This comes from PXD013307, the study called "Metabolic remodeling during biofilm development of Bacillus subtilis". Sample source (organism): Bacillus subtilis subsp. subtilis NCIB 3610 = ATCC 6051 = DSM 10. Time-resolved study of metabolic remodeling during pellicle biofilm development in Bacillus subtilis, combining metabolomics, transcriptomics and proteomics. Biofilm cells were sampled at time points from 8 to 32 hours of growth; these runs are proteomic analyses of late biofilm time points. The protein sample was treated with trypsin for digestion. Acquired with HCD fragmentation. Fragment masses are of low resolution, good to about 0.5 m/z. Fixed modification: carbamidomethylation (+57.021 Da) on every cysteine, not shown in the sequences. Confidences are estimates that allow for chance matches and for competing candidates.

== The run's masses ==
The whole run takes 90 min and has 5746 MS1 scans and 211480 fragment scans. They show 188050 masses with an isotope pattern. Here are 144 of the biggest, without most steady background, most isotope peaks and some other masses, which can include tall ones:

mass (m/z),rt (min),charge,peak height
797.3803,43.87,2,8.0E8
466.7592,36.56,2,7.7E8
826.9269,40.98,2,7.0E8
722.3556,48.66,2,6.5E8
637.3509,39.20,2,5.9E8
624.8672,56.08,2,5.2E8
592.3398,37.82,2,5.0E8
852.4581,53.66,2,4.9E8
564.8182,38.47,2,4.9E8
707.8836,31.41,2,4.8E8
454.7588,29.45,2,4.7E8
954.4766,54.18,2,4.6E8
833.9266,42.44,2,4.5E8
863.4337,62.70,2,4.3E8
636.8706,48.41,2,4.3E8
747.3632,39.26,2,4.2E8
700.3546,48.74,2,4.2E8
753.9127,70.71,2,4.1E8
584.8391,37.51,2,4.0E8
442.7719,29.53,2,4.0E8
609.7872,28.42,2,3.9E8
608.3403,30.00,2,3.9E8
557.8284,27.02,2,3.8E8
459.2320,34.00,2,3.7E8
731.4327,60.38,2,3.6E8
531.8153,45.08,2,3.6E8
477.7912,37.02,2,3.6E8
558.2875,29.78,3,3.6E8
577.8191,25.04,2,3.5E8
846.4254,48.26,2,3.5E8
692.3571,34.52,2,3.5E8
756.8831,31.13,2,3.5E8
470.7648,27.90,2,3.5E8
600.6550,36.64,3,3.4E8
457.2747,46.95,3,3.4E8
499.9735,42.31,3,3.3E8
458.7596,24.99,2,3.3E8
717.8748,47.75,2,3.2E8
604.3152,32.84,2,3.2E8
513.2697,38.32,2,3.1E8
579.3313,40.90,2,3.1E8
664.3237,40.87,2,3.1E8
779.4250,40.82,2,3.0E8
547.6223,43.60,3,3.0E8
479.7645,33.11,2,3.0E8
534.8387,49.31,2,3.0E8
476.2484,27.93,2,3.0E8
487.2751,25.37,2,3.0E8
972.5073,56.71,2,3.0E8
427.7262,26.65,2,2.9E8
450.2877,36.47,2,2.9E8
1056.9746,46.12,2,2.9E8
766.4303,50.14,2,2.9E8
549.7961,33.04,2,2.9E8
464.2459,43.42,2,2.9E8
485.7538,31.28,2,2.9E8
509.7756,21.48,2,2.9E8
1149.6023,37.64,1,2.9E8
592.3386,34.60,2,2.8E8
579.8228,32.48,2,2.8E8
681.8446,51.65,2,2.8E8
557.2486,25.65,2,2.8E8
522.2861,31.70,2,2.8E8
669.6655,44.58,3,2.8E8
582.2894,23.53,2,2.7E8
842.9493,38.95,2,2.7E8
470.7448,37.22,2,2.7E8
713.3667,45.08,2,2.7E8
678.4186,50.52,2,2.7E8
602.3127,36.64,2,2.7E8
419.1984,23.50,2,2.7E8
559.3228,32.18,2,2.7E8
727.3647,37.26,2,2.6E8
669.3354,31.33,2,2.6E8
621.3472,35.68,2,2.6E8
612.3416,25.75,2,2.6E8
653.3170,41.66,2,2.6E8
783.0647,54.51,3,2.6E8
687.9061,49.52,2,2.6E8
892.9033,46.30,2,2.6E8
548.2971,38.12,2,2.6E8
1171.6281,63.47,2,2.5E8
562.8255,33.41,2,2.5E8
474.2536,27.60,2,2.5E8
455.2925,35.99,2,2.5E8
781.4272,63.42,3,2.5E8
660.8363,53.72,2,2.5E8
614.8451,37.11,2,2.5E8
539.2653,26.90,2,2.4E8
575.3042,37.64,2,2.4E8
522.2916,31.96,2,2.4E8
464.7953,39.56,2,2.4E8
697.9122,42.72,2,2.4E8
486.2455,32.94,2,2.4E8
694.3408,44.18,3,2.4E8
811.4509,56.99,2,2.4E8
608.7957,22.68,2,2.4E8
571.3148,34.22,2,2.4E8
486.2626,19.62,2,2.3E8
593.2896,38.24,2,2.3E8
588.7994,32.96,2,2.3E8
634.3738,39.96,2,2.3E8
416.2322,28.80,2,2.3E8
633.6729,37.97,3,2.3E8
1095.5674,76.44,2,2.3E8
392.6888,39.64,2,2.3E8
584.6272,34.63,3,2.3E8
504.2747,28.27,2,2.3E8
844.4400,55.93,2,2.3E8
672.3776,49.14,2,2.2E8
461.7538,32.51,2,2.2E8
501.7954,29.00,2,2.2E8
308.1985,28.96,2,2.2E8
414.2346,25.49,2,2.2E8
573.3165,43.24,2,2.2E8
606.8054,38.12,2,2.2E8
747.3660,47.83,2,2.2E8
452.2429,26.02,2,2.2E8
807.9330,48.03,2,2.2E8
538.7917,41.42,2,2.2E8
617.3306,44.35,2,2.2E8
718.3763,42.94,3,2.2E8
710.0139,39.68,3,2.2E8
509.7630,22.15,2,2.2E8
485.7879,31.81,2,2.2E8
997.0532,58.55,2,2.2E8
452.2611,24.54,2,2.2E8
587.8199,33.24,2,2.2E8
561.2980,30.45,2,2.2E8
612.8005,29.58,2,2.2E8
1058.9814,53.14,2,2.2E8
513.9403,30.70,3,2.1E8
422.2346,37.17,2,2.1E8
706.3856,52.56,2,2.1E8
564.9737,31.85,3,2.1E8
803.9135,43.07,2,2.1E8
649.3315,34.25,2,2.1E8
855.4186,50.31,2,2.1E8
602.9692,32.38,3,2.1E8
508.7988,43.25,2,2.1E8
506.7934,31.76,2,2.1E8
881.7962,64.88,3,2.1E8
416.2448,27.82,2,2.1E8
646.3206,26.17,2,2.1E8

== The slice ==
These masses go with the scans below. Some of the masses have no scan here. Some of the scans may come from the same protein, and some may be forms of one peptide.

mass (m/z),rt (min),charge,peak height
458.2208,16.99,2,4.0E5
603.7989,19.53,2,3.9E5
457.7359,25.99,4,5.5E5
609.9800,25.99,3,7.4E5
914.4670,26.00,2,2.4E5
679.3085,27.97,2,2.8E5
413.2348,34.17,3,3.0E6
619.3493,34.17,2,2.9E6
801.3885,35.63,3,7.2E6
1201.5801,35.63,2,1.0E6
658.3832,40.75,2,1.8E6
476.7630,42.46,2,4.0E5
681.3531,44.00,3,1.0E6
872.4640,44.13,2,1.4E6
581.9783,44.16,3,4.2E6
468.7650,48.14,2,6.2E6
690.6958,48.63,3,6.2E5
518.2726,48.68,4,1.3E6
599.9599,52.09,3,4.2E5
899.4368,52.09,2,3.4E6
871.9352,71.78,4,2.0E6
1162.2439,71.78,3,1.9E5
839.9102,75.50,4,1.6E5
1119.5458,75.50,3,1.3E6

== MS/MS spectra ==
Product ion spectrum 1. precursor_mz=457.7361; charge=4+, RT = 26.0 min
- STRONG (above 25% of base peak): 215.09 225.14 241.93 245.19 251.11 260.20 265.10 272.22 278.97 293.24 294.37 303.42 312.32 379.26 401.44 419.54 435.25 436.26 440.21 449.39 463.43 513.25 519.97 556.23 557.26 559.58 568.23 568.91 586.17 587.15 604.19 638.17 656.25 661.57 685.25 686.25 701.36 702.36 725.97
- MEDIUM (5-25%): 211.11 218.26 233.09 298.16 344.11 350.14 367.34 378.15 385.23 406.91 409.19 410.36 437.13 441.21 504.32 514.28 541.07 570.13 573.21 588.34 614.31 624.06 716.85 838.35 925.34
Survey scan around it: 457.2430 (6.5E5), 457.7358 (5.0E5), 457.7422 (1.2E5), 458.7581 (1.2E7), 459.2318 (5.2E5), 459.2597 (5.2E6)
Ions assigned: y_4 at 513.25; y_5 at 614.31; y_6 at 701.36; y_7 at 838.35; y_8 at 925.34; y_8++ at 463.43; y_9++ at 519.97; y_10++ at 568.23; y_12++ at 661.57; y_13++ at 725.97; b_2 at 215.09; b_3 at 378.15; a_3 at 350.14; y_4 isotope at 514.28; y_6 isotope at 702.36
Proposed sequence: VDYEGEPLSHSTPIRK - 99%
Source protein: Agmatinase (speB, P70999)

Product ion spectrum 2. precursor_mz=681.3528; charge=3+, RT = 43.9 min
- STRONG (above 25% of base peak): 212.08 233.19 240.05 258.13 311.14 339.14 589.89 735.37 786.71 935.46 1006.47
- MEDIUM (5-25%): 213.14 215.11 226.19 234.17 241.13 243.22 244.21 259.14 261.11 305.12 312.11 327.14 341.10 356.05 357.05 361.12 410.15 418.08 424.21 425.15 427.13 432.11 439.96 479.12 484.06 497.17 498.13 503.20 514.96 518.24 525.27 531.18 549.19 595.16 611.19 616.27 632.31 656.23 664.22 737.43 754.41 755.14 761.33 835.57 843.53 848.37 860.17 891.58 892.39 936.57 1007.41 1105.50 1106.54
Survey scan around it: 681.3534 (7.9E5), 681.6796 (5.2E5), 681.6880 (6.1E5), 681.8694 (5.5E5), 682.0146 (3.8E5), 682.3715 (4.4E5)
Ions assigned: y_3 at 418.08; y_5 at 664.22; y_8 at 835.57; y_16++ at 891.58; b_2 at 261.11; y_7-NH3 at 761.33; b_2-H2O at 243.22; b_7-NH3 at 843.53; a_2 at 233.19; b_4 or y_10++ at 518.24
Proposed sequence: FIEQKTIFEAGGGFVQDR - 65%
Source protein: a variant or close relative of Deoxyadenosine/deoxycytidine kinase (dck, P37529), if the peptide is right

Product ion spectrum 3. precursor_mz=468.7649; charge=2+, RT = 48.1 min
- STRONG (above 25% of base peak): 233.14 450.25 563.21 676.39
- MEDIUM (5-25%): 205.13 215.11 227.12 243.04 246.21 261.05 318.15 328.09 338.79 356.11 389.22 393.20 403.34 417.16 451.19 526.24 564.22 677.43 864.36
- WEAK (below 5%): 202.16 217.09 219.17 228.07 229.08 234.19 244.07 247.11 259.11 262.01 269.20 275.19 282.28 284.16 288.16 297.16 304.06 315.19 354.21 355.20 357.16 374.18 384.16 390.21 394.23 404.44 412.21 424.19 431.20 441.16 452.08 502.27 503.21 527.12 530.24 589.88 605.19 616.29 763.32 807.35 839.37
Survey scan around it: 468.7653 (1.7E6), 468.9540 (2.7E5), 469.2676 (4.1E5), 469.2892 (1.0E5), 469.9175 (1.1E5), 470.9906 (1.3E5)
Ions assigned: y_2 at 246.21; y_3 at 393.20; y_4 at 450.25; y_5 at 563.21; y_6 at 676.39; y_7 at 807.35; b_2 at 261.05; b_3 at 374.18; b_2-H2O at 243.04; b_3-H2O at 356.11; b_5-H2O at 526.24; a_2 at 233.14; y_4 isotope at 451.19; b_5-H2O isotope at 527.12; y_5 isotope at 564.22; y_6 isotope at 677.43
Proposed sequence: EMLLGFVK - 99%
Source protein: Agmatinase (speB, P70999)

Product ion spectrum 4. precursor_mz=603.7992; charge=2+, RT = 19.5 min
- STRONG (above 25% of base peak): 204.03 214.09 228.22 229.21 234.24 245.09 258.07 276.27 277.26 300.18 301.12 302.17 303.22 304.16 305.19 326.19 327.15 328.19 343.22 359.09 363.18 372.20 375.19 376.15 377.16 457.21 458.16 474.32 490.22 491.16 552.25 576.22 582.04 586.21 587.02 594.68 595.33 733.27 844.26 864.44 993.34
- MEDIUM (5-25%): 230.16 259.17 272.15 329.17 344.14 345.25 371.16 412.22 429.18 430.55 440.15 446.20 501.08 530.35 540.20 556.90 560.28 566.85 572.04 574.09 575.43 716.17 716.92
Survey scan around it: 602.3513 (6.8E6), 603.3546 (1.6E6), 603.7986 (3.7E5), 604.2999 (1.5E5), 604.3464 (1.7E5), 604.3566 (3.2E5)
Ions assigned: y_3 at 363.18; y_4 at 491.16; y_6 at 733.27; y_7 at 864.44; y_8 at 993.34; y_9++ at 575.43; b_2 at 214.09; b_3 at 343.22; b_6 at 716.17; b_7 at 844.26; b_3-NH3 at 326.19; b_4-NH3 at 457.21; a_4 at 446.20; b_4 or y_4-NH3 at 474.32; p-H2O++ at 594.68
Proposed sequence: GREMELQTSR - 99%
Source protein: Deoxyadenosine/deoxycytidine kinase (dck, P37529)

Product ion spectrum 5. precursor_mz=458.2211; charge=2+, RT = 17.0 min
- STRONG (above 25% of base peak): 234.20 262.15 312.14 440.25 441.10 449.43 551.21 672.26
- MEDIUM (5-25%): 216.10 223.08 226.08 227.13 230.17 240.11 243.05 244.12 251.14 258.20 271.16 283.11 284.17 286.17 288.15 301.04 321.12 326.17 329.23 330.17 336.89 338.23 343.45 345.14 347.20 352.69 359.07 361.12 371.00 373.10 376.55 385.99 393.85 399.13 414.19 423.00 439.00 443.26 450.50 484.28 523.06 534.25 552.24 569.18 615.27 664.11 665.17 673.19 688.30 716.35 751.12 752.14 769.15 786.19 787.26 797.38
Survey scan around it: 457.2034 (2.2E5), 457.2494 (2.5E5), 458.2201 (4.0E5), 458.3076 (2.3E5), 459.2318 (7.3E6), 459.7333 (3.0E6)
Ions assigned: y_2 at 234.20; y_3 at 347.20; y_4 at 484.28; y_5 at 615.27; y_6 at 672.26; y_6++ at 336.89; y_7++ at 393.85; b_2 at 244.12; b_3 at 301.04; b_5 at 569.18; y_3-H2O at 329.23; y_3-NH3 at 330.17; b_2-H2O at 226.08; b_3-H2O at 283.11; b_4-H2O at 414.19; b_5-H2O at 551.21; a_2 or y_2-H2O at 216.10; p-H2O++ at 449.43; b_5-H2O isotope at 552.24; y_6 isotope at 673.19
Proposed sequence: ENGMHISK - 99%
Source protein: Agmatinase (speB, P70999)

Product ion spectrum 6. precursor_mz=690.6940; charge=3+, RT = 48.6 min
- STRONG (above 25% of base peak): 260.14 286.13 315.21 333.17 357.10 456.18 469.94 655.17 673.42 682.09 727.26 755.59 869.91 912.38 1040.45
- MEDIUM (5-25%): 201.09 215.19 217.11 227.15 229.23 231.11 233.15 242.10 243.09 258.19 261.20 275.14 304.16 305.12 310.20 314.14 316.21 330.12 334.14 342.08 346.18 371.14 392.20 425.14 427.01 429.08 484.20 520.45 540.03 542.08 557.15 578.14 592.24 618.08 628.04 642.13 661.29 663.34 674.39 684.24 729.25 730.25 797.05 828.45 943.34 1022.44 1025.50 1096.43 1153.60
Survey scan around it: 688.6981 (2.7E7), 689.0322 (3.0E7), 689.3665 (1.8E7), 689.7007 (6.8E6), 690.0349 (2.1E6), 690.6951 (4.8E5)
Ions assigned: y_2 at 260.14; y_4 at 456.18; y_6 at 729.25; y_7 at 828.45; y_9++ at 540.03; y_12++ at 661.29; y_13++ at 727.26; y_14++ at 755.59; y_16++ at 869.91; y_17++ at 943.34; b_3 at 333.17; b_6 at 618.08; y_2-H2O at 242.10; y_2-NH3 at 243.09; b_3-H2O at 315.21; b_18+++ or y_5 at 642.13
Proposed sequence: GKFPMGMGGEHLVSWPVIK - 99%
Source protein: Agmatinase (speB, P70999)

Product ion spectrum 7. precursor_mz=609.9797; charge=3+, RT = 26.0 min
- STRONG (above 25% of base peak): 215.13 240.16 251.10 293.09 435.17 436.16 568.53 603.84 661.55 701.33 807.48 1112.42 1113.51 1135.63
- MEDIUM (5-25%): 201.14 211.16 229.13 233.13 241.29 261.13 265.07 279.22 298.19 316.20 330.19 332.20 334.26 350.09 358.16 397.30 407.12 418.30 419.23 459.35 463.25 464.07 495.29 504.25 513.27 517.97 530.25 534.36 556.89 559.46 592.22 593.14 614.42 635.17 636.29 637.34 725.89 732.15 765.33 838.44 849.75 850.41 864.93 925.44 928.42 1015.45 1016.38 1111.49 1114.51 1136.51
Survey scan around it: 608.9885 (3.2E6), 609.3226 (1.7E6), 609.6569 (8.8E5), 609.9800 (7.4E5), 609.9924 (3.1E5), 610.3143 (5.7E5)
The same neutral mass as scan 1, in a different charge state and at about the same time. Recurring here: that scan's y_5, y_6, y_7, y_8, y_8++, y_10++, y_12++ and y_13++.
Ions assigned: y_4 at 513.27; y_5 at 614.42; y_6 at 701.33; y_7 at 838.44; y_8 at 925.44; y_8++ at 463.25; y_10 at 1135.63; y_10++ at 568.53; y_12++ at 661.55; y_13++ at 725.89; y_14++ at 807.48; y_15++ at 864.93; b_2 at 215.13; y_4-H2O at 495.29; a_3 at 350.09; y_10 isotope at 1136.51
Proposed sequence: VDYEGEPLSHSTPIRK - 99%
Source protein: Agmatinase (speB, P70999)

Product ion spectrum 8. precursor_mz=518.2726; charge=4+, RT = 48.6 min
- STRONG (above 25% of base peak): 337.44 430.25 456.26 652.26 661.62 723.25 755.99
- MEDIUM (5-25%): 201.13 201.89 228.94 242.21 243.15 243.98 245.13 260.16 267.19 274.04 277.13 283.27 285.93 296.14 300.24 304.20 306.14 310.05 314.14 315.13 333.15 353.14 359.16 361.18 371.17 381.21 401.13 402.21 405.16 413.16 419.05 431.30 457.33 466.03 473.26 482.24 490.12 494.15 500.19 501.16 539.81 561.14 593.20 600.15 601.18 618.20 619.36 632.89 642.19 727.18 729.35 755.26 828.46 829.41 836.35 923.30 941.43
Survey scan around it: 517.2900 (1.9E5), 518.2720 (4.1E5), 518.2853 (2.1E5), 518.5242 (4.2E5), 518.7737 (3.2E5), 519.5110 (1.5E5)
The same neutral mass as scan 6, at another charge and at about the same time. Recurring here: that scan's y_2, y_4, y_6, y_7, y_9++, y_12++, y_13++ and y_14++.
Ions assigned: y_2 at 260.16; y_3 at 359.16; y_4 at 456.26; y_6 at 729.35; y_7 at 828.46; y_8 at 941.43; y_9++ at 539.81; y_11++ at 632.89; y_12++ at 661.62; y_13++ at 727.18; y_14++ at 755.26; b_3 at 333.15; b_4 at 430.25; b_5 at 561.14; b_6 at 618.20; y_2-H2O at 242.21; y_2-NH3 at 243.15; b_3-H2O at 315.13; b_4-NH3 at 413.16; b_4 isotope at 431.30; y_4 isotope at 457.33; b_6 isotope at 619.36; y_7 isotope at 829.41
Proposed sequence: GKFPMGMGGEHLVSWPVIK - 99%
Source protein: Agmatinase (speB, P70999)

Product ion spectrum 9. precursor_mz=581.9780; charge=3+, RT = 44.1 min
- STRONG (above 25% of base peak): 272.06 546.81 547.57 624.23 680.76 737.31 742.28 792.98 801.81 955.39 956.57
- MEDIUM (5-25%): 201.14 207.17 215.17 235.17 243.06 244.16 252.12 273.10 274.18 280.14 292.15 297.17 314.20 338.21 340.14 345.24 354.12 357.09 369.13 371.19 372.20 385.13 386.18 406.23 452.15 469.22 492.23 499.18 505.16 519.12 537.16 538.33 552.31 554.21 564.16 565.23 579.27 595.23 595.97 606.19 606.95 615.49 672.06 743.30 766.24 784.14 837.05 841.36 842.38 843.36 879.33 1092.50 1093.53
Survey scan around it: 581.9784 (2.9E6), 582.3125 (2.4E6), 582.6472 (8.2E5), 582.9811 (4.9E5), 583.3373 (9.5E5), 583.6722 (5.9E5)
Ions assigned: y_3 at 345.24; y_4 at 492.23; y_5 at 579.27; y_6 at 742.28; y_7 at 841.36; y_8 at 955.39; y_9 at 1092.50; y_9++ at 546.81; y_10++ at 595.23; y_11++ at 624.23; y_12++ at 680.76; y_13++ at 737.31; y_14++ at 801.81; y_15++ at 837.05; b_3 at 272.06; b_4 at 385.13; b_9++ at 452.15; y_8-H2O++ at 469.22; b_6-H2O at 537.16
Proposed sequence: AAELIGPHNVYSFGIR - 99%
Source protein: Agmatinase (speB, P70999)

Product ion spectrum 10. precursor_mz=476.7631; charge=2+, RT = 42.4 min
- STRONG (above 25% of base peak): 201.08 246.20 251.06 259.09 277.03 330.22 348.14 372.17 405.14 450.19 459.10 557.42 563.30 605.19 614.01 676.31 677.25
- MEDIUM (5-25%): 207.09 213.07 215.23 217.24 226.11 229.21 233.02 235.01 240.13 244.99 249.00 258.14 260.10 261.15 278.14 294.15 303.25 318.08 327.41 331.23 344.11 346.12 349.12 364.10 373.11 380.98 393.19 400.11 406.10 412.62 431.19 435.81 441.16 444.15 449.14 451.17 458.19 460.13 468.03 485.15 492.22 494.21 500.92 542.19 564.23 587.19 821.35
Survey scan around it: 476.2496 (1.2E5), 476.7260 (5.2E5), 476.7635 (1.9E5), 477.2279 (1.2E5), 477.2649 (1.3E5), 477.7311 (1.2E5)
Compared with scan 3, this peptide measures about 16.00 Da heavier. Recurring here: that scan's y_2, y_3, y_4, y_5 and y_6. Moved by the same mass: scan 3's b_2 to 277.03.
Ions assigned: y_2 at 246.20; y_3 at 393.19; y_4 at 450.19; y_5 at 563.30; y_6 at 676.31; b_2 at 277.03; b_2-H2O at 259.09; b_3-H2O at 372.17; b_4-H2O at 485.15; b_5-H2O at 542.19; a_2 at 249.00; b_3-H2O isotope at 373.11; y_4 isotope at 451.17; y_5 isotope at 564.23; y_6 isotope at 677.25
Proposed sequence: EM[Oxidation]LLGFVK - 99%
Source protein: Agmatinase (speB, P70999)

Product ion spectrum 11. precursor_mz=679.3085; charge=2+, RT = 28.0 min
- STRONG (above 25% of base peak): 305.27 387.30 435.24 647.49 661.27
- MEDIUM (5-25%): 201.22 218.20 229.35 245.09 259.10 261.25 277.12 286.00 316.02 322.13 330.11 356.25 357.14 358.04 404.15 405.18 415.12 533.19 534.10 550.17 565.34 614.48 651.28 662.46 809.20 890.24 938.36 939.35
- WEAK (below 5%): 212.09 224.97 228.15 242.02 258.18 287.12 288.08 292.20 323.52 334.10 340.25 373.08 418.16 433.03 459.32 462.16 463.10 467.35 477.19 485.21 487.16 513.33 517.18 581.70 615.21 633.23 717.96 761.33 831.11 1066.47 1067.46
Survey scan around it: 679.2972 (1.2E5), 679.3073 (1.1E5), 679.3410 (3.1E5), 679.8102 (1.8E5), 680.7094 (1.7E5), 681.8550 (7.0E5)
Ions assigned: y_2 at 218.20; y_3 at 404.15; y_4 at 533.19; y_6 at 809.20; y_6++ at 405.18; y_7 at 938.36; y_8 at 1066.47; y_8++ at 534.10; b_3 at 292.20; b_6-NH3 at 661.27; b_6-NH3 isotope at 662.46; y_8 isotope at 1067.46
Proposed sequence: SGM[Oxidation]KEEFEWAK - 99%
Source protein: Agmatinase (speB, P70999)

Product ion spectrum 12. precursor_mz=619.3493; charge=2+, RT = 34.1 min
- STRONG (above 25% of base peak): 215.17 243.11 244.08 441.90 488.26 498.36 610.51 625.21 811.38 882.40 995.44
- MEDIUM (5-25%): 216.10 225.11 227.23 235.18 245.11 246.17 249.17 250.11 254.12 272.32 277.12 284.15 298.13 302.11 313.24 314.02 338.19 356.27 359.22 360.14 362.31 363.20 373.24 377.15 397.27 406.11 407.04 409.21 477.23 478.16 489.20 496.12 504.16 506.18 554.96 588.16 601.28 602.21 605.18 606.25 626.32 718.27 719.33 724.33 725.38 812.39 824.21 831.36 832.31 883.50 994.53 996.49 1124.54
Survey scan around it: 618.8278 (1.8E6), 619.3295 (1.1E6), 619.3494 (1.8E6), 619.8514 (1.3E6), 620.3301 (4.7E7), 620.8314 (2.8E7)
Ions assigned: y_3 at 359.22; y_4 at 488.26; y_5 at 625.21; y_5++ at 313.24; y_6 at 724.33; y_7 at 811.38; y_7++ at 406.11; y_8 at 882.40; y_8++ at 441.90; y_9 at 995.44; y_9++ at 498.36; y_10++ at 554.96; b_2 at 243.11; b_3 at 356.27; y_7-H2O++ at 397.27; b_2-H2O at 225.11; b_3-H2O at 338.19; b_4-H2O at 409.21; b_5-H2O at 496.12; a_2 at 215.17; p-H2O++ at 610.51; y_4 isotope at 489.20; y_5 isotope at 626.32; y_6 isotope at 725.38; y_7 isotope at 812.39; y_8 isotope at 883.50; y_9 isotope at 996.49
Proposed sequence: ELLASVHEIAR - 99%
Source protein: Agmatinase (speB, P70999)

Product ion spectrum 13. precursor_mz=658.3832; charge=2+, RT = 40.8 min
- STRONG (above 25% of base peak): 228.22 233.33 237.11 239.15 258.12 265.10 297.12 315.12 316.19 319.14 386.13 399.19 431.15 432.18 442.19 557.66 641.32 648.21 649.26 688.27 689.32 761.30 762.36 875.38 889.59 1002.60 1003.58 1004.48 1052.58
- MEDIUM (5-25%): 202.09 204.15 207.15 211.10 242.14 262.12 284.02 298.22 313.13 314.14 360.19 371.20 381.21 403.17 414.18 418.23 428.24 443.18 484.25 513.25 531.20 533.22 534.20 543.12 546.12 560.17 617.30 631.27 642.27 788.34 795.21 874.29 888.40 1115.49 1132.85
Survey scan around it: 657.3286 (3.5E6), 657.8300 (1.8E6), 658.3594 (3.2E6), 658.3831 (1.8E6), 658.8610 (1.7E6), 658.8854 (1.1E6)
Ions assigned: y_2 at 204.15; y_4 at 360.19; y_6 at 560.17; y_7 at 617.30; y_8 at 688.27; y_10 at 888.40; b_2 at 202.09; b_3 at 315.12; b_4 at 428.24; y_5-NH3 at 442.19; b_3-H2O at 297.12
Proposed sequence: NSIITVAGTVGVGK - 99%
Source protein: Deoxyadenosine/deoxycytidine kinase (dck, P37529)

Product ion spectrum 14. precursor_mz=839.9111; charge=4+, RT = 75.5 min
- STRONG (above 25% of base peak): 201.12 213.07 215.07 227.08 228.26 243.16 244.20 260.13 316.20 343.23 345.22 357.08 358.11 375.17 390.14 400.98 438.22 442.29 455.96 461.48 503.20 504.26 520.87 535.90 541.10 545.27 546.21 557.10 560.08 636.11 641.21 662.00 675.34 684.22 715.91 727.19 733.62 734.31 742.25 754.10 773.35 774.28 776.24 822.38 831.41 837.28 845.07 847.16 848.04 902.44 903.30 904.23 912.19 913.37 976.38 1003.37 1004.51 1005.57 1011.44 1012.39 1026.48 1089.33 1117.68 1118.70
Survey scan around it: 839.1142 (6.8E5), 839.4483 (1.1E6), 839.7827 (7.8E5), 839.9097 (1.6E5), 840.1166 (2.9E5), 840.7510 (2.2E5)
Ions assigned: y_5 at 641.21; y_9 at 1011.44; y_16++ at 912.19; b_2 at 243.16; b_3 at 358.11; b_5 at 636.11; b_8 at 976.38; a_2 at 215.07
Proposed sequence: IEDYDLLNDENSIENIVDQIASVIHDNQK - 99%
Source protein: Deoxyadenosine/deoxycytidine kinase (dck, P37529)

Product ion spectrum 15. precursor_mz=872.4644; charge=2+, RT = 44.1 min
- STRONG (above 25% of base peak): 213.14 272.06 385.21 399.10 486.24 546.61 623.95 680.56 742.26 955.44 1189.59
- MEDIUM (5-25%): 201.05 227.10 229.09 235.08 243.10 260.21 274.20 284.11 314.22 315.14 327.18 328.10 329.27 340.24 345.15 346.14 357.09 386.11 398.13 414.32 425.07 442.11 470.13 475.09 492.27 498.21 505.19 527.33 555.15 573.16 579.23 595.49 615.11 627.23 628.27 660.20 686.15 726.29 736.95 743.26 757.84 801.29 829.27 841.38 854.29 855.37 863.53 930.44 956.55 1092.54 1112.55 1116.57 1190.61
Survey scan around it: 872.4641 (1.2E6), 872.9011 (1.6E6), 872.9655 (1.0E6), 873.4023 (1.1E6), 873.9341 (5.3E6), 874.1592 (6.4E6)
Same neutral mass as scan 9, in a different charge state and at about the same time. The peaks in common include that scan's y_7, y_8, y_9, y_9++, y_10++, y_11++, y_12++ and y_13++.
Ions assigned: y_3 at 345.15; y_4 at 492.27; y_5 at 579.23; y_6 at 742.26; y_7 at 841.38; y_8 at 955.44; y_9 at 1092.54; y_9++ at 546.61; y_10 at 1189.59; y_10++ at 595.49; y_11++ at 623.95; y_12++ at 680.56; y_13++ at 736.95; b_3 at 272.06; b_4 at 385.21; b_5 at 498.21; b_6 at 555.15; b_12++ at 627.23; y_3-H2O at 327.18; a_4 at 357.09; a_6 at 527.33; p-H2O++ at 863.53; b_4 isotope at 386.11; y_6 isotope at 743.26; y_8 isotope at 956.55; y_10 isotope at 1190.61
Proposed sequence: AAELIGPHNVYSFGIR - 99%
Source protein: Agmatinase (speB, P70999)

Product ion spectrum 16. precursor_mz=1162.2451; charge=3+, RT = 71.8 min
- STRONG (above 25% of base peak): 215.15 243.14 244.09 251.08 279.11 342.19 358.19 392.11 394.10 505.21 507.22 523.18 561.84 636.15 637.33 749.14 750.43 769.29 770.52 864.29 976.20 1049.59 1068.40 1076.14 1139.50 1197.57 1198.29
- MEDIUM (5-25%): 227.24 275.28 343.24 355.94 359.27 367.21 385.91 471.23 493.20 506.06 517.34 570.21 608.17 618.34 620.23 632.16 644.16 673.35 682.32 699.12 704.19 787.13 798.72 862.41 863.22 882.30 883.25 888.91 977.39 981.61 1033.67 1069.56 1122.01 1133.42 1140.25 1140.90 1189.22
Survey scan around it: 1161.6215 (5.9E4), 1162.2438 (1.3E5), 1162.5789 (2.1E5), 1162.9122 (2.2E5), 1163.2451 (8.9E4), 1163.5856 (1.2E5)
Compared with scan 14, this peptide measures about 128.10 Da heavier. Shared peaks include scan 14's b_2, b_3 and b_5. Moved by the same mass: that scan's y_5 to 769.29 (y_6 here), y_9 to 1139.50 (y_10 here).
Ions assigned: y_2 at 275.28; y_4 at 517.34; y_5 at 632.16; y_6 at 769.29; y_7 at 882.30; y_8 at 981.61; y_9 at 1068.40; y_10 at 1139.50; y_19++ at 1076.14; y_20++ at 1133.42; y_21++ at 1197.57; b_2 at 243.14; b_3 at 358.19; b_5 at 636.15; b_6 at 749.14; b_7 at 862.41; y_7-H2O at 864.29; a_2 at 215.15; y_15+++ or y_10++ at 570.21; y_16+++ or a_5 at 608.17; y_17++ or b_8 at 976.20; b_3 isotope at 359.27; y_9 isotope at 1069.56
Proposed sequence: IEDYDLLNDENSIENIVDQIASVIHDNQKK - 99%
Source protein: Deoxyadenosine/deoxycytidine kinase (dck, P37529)

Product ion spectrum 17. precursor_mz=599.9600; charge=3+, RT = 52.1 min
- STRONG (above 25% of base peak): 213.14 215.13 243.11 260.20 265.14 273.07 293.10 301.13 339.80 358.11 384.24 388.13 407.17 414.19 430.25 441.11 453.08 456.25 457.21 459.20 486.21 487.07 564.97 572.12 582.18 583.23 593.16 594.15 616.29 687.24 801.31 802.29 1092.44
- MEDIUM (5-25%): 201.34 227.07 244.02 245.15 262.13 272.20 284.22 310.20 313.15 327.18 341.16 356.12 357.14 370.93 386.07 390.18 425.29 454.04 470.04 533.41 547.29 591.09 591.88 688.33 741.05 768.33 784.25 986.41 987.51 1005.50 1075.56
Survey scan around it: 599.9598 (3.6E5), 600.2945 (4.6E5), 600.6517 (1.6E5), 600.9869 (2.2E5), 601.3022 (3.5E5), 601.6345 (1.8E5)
Ions assigned: y_2 at 260.20; y_4 at 456.25; y_5 at 616.29; y_6 at 687.24; y_7 at 801.31; y_9 at 1005.50; y_10 at 1092.44; b_2 at 293.10; b_3 at 407.17; b_4 at 593.16; b_10++ at 591.88; y_3-H2O at 341.16; a_2 at 265.14; p-H2O+++ at 594.15; y_4 isotope at 457.21; y_6 isotope at 688.33; y_7 isotope at 802.29
Proposed sequence: YENWISGFNACPVLK - 99%
Source protein: Deoxyadenosine/deoxycytidine kinase (dck, P37529)

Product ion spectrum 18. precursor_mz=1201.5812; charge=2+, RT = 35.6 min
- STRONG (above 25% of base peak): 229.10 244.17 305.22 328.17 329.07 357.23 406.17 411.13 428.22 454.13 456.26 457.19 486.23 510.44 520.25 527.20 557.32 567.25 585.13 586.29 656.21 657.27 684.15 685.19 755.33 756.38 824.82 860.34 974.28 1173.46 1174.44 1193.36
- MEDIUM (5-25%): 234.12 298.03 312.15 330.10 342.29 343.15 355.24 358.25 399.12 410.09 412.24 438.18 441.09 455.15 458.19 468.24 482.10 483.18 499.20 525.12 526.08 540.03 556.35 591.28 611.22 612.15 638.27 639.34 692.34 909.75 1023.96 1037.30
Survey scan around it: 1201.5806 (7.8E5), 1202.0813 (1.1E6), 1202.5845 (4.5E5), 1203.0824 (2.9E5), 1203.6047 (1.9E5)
Ions assigned: y_2 at 234.12; y_3 at 305.22; y_4 at 406.17; y_5 at 520.25; y_6 at 591.28; y_7 at 692.34; y_11 at 1173.46; y_15++ at 824.82; y_16++ at 860.34; y_18++ at 974.28; b_3 at 244.17; b_4 at 357.23; b_5 at 456.26; b_6 at 585.13; b_7 at 684.15; b_8 at 755.33; b_5-H2O at 438.18; b_6-H2O at 567.25; a_5 at 428.22; b_4 isotope at 358.25; b_6 isotope at 586.29
Proposed sequence: GADLVEVAPVYDHSEQTANTASK - 99%
Source protein: Agmatinase (speB, P70999)

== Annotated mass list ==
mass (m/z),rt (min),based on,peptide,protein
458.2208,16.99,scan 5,ENGMHISK,speB
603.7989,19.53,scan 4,GREMELQTSR,dck
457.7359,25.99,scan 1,VDYEGEPLSHSTPIRK,speB
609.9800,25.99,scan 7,VDYEGEPLSHSTPIRK,speB
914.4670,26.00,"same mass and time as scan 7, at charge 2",VDYEGEPLSHSTPIRK,speB
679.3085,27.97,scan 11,SGM[Oxidation]KEEFEWAK,speB
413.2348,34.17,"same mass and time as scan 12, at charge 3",ELLASVHEIAR,speB
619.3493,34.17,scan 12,ELLASVHEIAR,speB
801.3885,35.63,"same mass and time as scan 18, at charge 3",GADLVEVAPVYDHSEQTANTASK,speB
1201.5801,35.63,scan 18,GADLVEVAPVYDHSEQTANTASK,speB
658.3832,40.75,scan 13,NSIITVAGTVGVGK,dck
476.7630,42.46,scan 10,EM[Oxidation]LLGFVK,speB
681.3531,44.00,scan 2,FIEQKTIFEAGGGFVQDR (uncertain),"a variant or close relative of dck, if the peptide is right"
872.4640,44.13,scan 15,AAELIGPHNVYSFGIR,speB
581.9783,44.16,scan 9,AAELIGPHNVYSFGIR,speB
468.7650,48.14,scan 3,EMLLGFVK,speB
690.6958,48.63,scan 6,GKFPMGMGGEHLVSWPVIK,speB
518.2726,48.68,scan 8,GKFPMGMGGEHLVSWPVIK,speB
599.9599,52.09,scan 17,YENWISGFNACPVLK,dck
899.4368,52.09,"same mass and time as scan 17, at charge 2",YENWISGFNACPVLK,dck
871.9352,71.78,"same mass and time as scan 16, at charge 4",IEDYDLLNDENSIENIVDQIASVIHDNQKK,dck
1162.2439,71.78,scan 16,IEDYDLLNDENSIENIVDQIASVIHDNQKK,dck
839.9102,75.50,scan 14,IEDYDLLNDENSIENIVDQIASVIHDNQK,dck
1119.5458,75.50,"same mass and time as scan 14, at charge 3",IEDYDLLNDENSIENIVDQIASVIHDNQK,dck

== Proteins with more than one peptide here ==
- Scans 1, 3, 5, 6, 7, 8, 9, 10, 11, 12, 15 and 18: 8 peptides of Agmatinase (speB, P70999). These scans cover residues 102-120, 142-192, 240-250, 257-279 and 283-290 of its 290 residues.
- Scans 4, 13, 14, 16 and 17: 5 peptides of Deoxyadenosine/deoxycytidine kinase (dck, P37529). These scans cover residues 9-22, 152-161, 171-185 and 188-217 of its 217 residues. Scan 2 may belong here too.